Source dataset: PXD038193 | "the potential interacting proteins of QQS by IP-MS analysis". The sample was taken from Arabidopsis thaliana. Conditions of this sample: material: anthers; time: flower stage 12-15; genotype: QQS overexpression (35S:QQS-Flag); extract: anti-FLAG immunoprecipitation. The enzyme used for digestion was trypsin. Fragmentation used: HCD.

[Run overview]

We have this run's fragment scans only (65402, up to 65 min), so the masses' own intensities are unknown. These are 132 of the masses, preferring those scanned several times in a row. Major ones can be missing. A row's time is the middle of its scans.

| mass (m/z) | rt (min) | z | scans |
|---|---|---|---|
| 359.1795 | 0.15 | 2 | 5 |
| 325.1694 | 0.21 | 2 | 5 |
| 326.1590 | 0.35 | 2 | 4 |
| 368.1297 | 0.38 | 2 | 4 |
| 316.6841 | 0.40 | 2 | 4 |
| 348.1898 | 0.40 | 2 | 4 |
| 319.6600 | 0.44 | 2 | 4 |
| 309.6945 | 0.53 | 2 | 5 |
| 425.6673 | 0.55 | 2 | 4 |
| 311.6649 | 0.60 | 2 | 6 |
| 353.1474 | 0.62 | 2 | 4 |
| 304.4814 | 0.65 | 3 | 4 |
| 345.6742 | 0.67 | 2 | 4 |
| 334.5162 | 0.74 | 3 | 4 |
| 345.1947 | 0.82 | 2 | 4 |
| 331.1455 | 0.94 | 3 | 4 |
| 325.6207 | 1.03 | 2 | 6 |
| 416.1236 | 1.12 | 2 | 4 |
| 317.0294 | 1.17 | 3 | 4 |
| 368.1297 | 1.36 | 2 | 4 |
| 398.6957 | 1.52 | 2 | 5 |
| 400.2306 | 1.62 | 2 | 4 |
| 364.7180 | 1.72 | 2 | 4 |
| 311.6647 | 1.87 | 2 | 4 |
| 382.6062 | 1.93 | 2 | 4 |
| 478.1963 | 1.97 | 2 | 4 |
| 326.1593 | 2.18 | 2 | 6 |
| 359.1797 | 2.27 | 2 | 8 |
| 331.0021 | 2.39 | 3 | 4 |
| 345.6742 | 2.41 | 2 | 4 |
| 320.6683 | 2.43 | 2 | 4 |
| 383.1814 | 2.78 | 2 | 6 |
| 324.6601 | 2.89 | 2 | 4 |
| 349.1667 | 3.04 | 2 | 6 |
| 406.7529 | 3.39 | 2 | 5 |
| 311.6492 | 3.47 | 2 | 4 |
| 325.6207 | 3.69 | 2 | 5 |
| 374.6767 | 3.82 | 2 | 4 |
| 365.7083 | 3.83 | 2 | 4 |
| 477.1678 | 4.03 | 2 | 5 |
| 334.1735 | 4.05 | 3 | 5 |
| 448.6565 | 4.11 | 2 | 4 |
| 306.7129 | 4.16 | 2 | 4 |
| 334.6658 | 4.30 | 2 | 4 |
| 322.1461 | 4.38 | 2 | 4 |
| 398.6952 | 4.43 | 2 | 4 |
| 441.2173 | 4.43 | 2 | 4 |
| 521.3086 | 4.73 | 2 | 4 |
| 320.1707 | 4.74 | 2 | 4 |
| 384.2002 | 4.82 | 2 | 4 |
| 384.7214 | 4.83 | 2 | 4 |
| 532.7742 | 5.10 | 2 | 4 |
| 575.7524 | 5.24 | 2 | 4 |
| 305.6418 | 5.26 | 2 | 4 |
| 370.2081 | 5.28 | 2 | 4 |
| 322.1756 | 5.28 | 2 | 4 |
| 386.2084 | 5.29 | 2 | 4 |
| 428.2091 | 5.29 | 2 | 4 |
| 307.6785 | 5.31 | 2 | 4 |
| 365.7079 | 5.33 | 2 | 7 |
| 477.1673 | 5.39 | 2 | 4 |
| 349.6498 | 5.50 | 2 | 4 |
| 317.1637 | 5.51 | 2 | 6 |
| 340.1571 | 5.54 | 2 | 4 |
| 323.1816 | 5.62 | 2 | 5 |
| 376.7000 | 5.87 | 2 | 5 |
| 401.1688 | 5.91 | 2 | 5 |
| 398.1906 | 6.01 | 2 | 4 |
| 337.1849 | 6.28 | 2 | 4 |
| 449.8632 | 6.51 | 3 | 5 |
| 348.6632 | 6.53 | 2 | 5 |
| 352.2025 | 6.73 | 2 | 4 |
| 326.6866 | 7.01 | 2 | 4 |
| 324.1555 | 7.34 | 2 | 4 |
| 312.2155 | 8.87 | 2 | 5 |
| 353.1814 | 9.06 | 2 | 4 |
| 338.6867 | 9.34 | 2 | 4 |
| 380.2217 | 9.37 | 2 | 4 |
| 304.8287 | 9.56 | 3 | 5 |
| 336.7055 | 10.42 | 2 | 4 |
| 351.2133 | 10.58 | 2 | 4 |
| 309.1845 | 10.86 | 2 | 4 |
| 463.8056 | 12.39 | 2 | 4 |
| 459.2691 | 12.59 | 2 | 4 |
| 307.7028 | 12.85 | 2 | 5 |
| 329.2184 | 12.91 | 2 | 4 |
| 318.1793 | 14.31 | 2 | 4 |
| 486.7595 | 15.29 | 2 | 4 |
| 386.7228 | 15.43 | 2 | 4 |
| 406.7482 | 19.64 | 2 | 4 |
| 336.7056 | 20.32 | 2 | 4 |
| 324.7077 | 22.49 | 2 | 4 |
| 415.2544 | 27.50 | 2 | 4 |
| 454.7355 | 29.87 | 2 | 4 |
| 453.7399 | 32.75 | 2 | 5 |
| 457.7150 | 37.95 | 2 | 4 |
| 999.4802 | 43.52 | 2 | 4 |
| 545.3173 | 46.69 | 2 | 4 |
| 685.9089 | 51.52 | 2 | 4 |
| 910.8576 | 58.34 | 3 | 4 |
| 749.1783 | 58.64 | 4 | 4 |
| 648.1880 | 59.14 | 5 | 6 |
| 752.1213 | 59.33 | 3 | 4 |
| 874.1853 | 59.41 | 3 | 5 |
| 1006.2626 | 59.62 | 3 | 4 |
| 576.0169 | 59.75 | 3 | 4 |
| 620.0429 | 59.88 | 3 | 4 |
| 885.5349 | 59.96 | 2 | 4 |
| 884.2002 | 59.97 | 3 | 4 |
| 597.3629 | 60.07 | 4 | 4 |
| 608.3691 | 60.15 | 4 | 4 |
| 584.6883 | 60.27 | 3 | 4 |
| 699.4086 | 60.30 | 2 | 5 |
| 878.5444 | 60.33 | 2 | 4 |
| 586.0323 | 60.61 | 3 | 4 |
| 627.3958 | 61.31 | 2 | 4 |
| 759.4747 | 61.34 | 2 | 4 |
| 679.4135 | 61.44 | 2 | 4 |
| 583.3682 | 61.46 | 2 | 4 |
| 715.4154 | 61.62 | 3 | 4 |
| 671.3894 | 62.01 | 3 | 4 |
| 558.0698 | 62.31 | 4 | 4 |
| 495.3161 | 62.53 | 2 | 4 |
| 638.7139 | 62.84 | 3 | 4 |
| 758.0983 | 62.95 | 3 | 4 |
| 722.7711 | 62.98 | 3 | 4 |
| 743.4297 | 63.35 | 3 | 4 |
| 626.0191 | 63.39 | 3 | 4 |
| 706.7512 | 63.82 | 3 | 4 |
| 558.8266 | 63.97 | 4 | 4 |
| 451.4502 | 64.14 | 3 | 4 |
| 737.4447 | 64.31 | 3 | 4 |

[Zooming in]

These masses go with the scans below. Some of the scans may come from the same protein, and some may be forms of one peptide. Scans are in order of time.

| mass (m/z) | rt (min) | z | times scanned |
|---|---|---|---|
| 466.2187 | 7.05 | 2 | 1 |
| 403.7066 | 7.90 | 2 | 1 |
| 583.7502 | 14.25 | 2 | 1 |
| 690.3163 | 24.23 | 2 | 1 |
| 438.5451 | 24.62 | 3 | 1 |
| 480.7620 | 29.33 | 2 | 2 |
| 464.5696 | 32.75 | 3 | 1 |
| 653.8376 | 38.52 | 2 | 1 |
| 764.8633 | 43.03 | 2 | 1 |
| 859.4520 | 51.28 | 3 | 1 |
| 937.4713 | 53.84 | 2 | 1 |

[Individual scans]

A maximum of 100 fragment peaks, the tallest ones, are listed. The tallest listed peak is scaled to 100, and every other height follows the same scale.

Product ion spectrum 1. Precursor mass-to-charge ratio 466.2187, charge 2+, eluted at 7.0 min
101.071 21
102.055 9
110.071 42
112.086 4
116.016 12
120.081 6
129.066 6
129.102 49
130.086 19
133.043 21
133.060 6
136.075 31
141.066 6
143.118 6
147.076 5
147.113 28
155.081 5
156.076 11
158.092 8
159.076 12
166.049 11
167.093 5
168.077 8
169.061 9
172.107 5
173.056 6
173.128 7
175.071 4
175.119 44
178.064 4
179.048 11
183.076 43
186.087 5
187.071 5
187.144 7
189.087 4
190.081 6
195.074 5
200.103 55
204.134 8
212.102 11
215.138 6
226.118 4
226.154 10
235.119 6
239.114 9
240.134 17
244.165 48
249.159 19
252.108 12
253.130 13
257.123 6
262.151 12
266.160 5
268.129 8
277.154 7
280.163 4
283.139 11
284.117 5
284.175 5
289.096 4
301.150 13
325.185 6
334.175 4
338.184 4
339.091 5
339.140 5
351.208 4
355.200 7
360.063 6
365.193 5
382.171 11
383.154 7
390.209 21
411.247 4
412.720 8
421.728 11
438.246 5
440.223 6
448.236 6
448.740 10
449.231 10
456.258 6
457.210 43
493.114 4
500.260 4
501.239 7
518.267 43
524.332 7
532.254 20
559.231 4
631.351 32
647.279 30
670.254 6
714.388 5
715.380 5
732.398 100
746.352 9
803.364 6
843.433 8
Candidate: QGVDC[Carbamidomethyl]QPK
Est. probability: 99%
Competing matches: none
Source protein: phosphoribosylaminoimidazole carboxylase (At2g37690, O80937)
Explained peaks: y1 147.113 | y2 244.165 | y4 532.254 | y5 647.279 | y6 746.352 | y7 803.364 | b2 186.087 | y1-H2O 129.102 | y1-NH3 130.086 | y2-H2O 226.154 | y3-NH3 355.200 | b2-H2O 168.077 | b2-NH3 169.061 | b3-NH3 268.129 | b4-H2O 382.171 | b4-NH3 383.154 | b6-H2O 670.254 | a1 101.071 | a2 158.092 | parent-H2O^2 457.210 | immonium C(cam) 133.043

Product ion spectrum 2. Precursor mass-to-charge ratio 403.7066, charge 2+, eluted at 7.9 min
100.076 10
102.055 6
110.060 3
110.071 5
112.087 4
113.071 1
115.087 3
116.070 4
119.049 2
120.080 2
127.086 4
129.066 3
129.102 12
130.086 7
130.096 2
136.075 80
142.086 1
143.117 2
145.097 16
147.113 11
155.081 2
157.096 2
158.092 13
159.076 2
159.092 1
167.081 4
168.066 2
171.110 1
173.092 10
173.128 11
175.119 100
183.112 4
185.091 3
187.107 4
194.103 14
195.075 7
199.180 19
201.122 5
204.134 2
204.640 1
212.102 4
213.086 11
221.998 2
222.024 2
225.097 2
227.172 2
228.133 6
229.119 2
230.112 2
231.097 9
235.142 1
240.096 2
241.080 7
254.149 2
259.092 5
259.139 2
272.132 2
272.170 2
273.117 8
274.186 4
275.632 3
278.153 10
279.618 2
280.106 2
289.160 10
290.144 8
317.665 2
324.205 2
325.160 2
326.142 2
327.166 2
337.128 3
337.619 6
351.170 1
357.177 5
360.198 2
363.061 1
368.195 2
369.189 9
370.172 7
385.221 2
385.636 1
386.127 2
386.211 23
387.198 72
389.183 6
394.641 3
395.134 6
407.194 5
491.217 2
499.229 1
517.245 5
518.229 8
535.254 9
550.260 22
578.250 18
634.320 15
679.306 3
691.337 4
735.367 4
Candidate: ATVQEMK
Est. probability: 99%
Competing matches: none
Source protein: Thylakoid lumenal 29 kDa protein, chloroplastic (TL29, P82281)
Explained peaks: y1 147.113 | y2 278.153 | y3 407.194 | y4 535.254 | y5 634.320 | y5^2 317.665 | y6 735.367 | b2 173.092 | y1-H2O 129.102 | y1-NH3 130.086 | y3-H2O 389.183 | y4-H2O 517.245 | y4-NH3 518.229 | b2-H2O 155.081 | b3-H2O 254.149 | a2 145.097 | immonium E 102.055

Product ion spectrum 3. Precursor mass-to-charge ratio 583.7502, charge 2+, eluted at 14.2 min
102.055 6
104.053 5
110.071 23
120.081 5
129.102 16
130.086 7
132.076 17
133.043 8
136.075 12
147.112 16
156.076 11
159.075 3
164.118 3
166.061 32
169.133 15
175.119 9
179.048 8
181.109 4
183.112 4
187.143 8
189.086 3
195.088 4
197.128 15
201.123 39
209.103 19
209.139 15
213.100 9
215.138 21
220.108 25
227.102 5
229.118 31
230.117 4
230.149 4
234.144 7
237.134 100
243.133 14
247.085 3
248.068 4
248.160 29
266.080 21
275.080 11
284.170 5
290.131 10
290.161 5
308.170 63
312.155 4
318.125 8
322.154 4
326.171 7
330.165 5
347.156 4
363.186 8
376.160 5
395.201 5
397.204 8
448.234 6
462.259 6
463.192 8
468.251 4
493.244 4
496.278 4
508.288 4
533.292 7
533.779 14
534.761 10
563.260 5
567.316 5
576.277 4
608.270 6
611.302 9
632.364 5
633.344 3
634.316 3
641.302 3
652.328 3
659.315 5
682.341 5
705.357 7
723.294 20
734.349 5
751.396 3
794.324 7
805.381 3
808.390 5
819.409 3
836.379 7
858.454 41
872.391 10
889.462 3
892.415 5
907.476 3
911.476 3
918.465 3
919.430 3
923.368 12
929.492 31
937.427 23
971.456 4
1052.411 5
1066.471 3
Candidate: NC[Carbamidomethyl]SASALSYGH
Est. probability: 90%
Competing matches: none
Source protein: phosphoribosylaminoimidazole carboxylase (At2g37690, O80937)
Explained peaks: y1 156.076 | y2 213.100 | y3 376.160 | y4 463.192 | y5 576.277 | y7 734.349 | y8 805.381 | y9 892.415 | b2 275.080 | y2-H2O 195.088 | a2 247.085 | immonium H 110.071 | immonium C(cam) 133.043 | immonium Y 136.075

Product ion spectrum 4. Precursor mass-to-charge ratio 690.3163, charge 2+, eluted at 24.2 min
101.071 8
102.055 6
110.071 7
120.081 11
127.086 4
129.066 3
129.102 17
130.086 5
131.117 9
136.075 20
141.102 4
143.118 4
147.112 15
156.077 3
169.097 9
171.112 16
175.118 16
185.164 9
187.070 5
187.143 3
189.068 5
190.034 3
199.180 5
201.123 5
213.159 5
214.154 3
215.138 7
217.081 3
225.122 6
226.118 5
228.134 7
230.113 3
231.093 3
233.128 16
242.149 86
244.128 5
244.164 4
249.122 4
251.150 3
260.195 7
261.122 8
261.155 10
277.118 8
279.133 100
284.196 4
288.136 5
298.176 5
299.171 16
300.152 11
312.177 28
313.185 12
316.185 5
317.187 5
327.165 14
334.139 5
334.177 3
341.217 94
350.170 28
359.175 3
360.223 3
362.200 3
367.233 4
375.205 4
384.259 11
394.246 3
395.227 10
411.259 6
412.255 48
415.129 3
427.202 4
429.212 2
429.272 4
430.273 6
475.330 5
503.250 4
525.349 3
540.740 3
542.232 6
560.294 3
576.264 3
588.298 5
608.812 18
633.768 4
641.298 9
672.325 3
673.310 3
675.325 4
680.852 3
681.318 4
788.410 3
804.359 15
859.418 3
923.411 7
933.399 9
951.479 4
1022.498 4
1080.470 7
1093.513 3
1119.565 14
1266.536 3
Candidate: IGEFEYVDDHR
Est. probability: 99%
Competing matches: none
Source protein: Small ribosomal subunit protein uS8z/uS8w (RPS15AA, P42798) (or a close relative)
Explained peaks: y1 175.118 | y2 312.177 | y3 427.202 | y4 542.232 | y5 641.298 | y6 804.359 | y7 933.399 | y8 1080.470 | y8^2 540.740 | y10 1266.536 | y10^2 633.768 | b2 171.112 | b3 300.152 | b5 576.264 | b4-H2O 429.212 | a2 143.118 | immonium E 102.055 | immonium H 110.071 | immonium F 120.081 | immonium Y 136.075

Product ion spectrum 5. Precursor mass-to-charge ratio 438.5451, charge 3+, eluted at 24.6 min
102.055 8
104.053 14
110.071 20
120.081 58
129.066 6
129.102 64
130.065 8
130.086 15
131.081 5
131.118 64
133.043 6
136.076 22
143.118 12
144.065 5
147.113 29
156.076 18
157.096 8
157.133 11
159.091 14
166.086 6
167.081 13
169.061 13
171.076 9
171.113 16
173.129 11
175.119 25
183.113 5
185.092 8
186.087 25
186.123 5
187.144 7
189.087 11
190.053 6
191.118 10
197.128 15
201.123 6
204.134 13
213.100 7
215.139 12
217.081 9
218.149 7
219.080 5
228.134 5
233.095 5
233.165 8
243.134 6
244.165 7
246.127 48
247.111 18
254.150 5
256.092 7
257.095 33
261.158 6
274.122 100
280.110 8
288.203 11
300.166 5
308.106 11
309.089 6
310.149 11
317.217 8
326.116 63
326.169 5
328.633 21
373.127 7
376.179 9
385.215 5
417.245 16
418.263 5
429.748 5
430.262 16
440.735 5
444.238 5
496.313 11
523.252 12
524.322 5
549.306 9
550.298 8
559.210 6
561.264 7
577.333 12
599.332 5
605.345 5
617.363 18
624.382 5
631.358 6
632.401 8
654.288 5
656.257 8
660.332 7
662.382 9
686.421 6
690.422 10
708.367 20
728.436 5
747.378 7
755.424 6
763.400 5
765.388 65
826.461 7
Candidate: DGKPYVMFGDGK
Est. probability: 90%
Competing matches: none
Explained peaks: y1 147.113 | y2 204.134 | y4 376.179 | y5 523.252 | y6 654.288 | b5 561.264 | b6 660.332 | y1-H2O 129.102 | y1-NH3 130.086 | y2-H2O 186.123 | immonium M 104.053 | immonium F 120.081 | immonium Y 136.076

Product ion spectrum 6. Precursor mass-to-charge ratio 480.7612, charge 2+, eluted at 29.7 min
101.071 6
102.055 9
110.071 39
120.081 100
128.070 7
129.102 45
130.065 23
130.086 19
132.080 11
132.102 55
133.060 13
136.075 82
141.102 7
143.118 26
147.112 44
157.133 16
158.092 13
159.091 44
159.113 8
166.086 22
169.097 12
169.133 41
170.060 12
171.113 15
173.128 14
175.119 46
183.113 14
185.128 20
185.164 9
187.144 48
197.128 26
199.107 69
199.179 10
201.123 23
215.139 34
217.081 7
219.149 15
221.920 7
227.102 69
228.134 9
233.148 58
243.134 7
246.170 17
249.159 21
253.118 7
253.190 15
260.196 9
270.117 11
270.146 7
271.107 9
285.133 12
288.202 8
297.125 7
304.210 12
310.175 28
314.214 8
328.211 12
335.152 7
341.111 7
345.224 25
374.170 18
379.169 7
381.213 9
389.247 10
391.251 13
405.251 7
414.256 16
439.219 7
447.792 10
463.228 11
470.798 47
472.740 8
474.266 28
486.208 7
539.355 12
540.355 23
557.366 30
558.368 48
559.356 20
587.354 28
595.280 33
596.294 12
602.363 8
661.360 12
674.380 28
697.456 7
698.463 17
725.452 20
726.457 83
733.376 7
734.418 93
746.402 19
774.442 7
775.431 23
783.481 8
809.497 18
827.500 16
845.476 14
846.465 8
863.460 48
Candidate: unassigned

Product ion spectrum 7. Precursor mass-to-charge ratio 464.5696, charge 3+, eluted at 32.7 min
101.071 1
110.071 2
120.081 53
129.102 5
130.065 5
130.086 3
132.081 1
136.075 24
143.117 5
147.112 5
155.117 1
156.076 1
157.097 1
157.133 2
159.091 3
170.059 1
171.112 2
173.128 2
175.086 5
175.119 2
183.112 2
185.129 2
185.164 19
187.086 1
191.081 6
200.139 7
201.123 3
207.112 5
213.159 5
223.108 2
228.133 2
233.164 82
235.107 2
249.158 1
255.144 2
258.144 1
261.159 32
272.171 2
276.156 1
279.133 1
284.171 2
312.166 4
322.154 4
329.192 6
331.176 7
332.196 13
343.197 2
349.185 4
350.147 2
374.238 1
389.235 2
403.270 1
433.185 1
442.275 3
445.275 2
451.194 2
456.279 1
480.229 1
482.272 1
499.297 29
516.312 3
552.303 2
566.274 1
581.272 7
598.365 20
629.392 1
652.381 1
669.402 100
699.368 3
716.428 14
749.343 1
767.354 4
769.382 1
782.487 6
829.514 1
Candidate: LFSFQEQIDHK
Est. probability: 90%
Competing matches: none
Source protein: Alpha/beta-Hydrolases superfamily protein (C24_LOCUS12314, A0A5S9XBD3)
Explained peaks: y1 147.112 | y2 284.171 | y6 769.382 | y9^2 566.274 | b2 261.159 | y1-H2O 129.102 | y1-NH3 130.086 | a2 233.164 | immonium Q 101.071 | immonium H 110.071 | immonium F 120.081
Further peaks fit a co-eluting peptide: FIAVGLGPR (2+, m/z 465.28): y1 175.119 | y2 272.171 | y3 329.192 | b3 332.196 | y4 442.275 | y5 499.297 | y6 598.365 | y7 669.402 | y8 782.487

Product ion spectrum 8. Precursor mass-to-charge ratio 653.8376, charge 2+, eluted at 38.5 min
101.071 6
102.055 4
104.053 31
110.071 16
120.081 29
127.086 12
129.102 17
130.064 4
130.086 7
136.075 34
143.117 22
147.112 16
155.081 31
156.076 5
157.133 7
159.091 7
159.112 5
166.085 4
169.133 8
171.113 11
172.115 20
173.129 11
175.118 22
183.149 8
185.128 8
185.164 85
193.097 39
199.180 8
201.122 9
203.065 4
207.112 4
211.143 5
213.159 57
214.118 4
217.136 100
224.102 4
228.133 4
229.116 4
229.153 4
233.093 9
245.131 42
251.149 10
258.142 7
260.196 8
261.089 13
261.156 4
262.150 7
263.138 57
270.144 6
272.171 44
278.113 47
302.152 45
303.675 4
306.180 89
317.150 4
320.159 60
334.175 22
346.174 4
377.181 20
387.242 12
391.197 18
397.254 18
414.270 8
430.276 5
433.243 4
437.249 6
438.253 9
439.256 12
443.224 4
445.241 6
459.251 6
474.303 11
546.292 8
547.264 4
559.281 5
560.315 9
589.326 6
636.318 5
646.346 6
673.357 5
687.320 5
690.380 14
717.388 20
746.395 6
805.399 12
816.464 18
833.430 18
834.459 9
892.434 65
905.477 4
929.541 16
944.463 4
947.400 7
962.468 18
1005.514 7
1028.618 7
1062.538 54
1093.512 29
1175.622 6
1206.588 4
Candidate: MLGISDTDLVSR
Est. probability: 99%
Competing matches: none
Source protein: phosphoribosylaminoimidazole carboxylase (At2g37690, O80937)
Explained peaks: y1 175.118 | y2 262.150 | y4 474.303 | y5 589.326 | y6 690.380 | y7 805.399 | y8 892.434 | y9 1005.514 | y10 1062.538 | y11 1175.622 | b2 245.131 | b3 302.152 | a2 217.136 | internal GIS 258.142 | immonium M 104.053

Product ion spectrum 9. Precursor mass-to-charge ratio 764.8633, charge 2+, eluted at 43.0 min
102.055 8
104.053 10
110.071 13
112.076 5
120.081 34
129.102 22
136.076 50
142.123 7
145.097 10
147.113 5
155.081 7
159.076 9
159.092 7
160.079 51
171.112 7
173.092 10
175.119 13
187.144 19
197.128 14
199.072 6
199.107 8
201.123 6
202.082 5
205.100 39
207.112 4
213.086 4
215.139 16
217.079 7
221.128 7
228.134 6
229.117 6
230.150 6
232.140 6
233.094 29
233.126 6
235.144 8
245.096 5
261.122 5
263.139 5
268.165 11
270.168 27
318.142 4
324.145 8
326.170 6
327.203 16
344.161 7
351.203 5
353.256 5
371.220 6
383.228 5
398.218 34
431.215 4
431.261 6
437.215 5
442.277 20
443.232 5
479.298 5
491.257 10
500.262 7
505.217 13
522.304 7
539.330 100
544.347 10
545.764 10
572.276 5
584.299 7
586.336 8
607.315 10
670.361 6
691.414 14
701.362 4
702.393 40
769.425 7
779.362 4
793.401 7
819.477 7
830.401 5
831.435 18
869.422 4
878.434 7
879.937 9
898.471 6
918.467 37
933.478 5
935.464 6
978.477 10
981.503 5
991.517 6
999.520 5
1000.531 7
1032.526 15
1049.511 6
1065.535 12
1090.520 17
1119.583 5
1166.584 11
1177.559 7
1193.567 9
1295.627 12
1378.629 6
Candidate: TAYGSAGQWGLFDR
Est. probability: 90%
Competing matches: none
Source protein: Thylakoid lumenal 29 kDa protein, chloroplastic (TL29, P82281)
Explained peaks: y1 175.119 | y3 437.215 | y5 607.315 | y6 793.401 | y8 978.477 | y9 1049.511 | y11 1193.567 | b2 173.092 | b2-H2O 155.081 | b3-H2O 318.142 | a2 145.097 | immonium F 120.081 | immonium Y 136.076 | immonium W 159.092

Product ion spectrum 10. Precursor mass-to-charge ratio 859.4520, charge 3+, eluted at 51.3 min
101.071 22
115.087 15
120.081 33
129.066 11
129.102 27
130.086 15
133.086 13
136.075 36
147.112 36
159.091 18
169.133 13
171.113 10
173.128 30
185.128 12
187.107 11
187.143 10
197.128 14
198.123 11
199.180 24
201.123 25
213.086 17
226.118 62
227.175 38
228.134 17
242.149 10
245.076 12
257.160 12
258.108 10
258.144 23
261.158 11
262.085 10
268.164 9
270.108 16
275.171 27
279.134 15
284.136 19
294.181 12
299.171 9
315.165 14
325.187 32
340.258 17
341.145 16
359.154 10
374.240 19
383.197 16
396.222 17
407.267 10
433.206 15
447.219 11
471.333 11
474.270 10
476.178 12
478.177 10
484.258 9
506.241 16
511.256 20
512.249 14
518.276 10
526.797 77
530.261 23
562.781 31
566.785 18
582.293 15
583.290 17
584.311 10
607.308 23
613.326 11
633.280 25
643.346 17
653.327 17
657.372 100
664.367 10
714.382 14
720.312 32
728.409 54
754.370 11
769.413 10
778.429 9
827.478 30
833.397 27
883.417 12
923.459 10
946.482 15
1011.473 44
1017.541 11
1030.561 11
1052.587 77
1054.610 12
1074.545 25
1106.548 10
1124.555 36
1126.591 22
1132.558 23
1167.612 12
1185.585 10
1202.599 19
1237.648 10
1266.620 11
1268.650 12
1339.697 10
Candidate: LGPDQAATEQLLATDPQVAPWVQK
Est. probability: 99%
Competing matches: none
Source protein: Thylakoid lumenal 29 kDa protein, chloroplastic (TL29, P82281)
Explained peaks: y1 147.112 | y2 275.171 | y3 374.240 | y5 657.372 | y6 728.409 | y7 827.478 | y9 1052.587 | y9^2 526.797 | y10 1167.612 | y10^2 584.311 | y11 1268.650 | y12 1339.697 | b2 171.113 | b3 268.164 | b4 383.197 | b5 511.256 | b6 582.293 | b7 653.327 | b8 754.370 | b9 883.417 | b10 1011.473 | b11 1124.555 | b12 1237.648 | y1-H2O 129.102 | y1-NH3 130.086 | y2-H2O 257.160 | y2-NH3 258.144 | b11-H2O 1106.548 | internal GPD 270.108 | internal QVA 299.171 | internal PQV 325.187 | internal PDQ 341.145 | internal TEQ 359.154 | internal PQVA 396.222 | immonium Q 101.071 | immonium W 159.091

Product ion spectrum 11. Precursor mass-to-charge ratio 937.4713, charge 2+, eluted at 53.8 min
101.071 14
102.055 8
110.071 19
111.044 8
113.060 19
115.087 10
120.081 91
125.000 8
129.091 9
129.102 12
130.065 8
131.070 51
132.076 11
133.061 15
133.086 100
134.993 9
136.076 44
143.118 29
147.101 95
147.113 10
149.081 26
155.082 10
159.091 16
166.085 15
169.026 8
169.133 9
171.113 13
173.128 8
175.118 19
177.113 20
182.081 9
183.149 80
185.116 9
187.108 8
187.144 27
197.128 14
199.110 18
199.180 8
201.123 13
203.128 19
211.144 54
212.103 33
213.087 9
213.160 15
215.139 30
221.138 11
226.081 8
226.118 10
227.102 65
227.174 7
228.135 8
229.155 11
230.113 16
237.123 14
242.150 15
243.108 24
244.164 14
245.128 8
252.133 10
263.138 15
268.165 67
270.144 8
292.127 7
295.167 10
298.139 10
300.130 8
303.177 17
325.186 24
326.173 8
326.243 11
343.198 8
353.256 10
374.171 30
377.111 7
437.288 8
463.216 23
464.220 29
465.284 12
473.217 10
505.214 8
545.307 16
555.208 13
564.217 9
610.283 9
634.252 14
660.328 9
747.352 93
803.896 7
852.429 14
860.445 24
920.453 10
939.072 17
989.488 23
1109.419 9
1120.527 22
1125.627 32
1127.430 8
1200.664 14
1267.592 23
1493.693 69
Candidate: GIPLPEFMEISDIEGAR
Est. probability: 99%
Competing matches: none
Source protein: phosphoribosylaminoimidazole carboxylase (At2g37690, O80937)
Explained peaks: y1 175.118 | y3 303.177 | y5 545.307 | y6 660.328 | y8 860.445 | y9 989.488 | y10 1120.527 | y11 1267.592 | y13 1493.693 | y14^2 803.896 | b2 171.113 | b3 268.165 | a2 143.118 | internal PEF 374.171 | internal PEFM 505.214 | internal PEFME 634.252 | immonium E 102.055 | immonium F 120.081

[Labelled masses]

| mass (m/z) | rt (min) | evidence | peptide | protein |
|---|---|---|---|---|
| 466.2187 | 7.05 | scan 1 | QGVDC[Carbamidomethyl]QPK | phosphoribosylaminoimidazole carboxylase (O80937) |
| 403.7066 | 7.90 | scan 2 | ATVQEMK | TL29 |
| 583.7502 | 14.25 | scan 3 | NC[Carbamidomethyl]SASALSYGH | phosphoribosylaminoimidazole carboxylase (O80937) |
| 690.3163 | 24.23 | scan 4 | IGEFEYVDDHR | RPS15AA (or a close relative) |
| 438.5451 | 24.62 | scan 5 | DGKPYVMFGDGK | - |
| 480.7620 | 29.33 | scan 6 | unknown | - |
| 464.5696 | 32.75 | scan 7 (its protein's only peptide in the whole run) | LFSFQEQIDHK | Alpha/beta-Hydrolases superfamily protein (A0A5S9XBD3) (rests on one peptide) |
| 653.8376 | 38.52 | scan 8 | MLGISDTDLVSR | phosphoribosylaminoimidazole carboxylase (O80937) |
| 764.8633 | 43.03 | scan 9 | TAYGSAGQWGLFDR | TL29 |
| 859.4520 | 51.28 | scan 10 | LGPDQAATEQLLATDPQVAPWVQK | TL29 |
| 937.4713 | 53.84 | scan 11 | GIPLPEFMEISDIEGAR | phosphoribosylaminoimidazole carboxylase (O80937) |

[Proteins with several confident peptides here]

- Scans 1, 3, 8 and 11: 4 peptides of phosphoribosylaminoimidazole carboxylase (At2g37690, O80937). These scans cover residues 124-134, 173-180, 201-217 and 604-615 of its 645 residues.
- Scans 2, 9 and 10: 3 peptides of Thylakoid lumenal 29 kDa protein, chloroplastic (TL29, P82281). These scans cover residues 215-228, 250-256 and 276-299 of its 349 residues.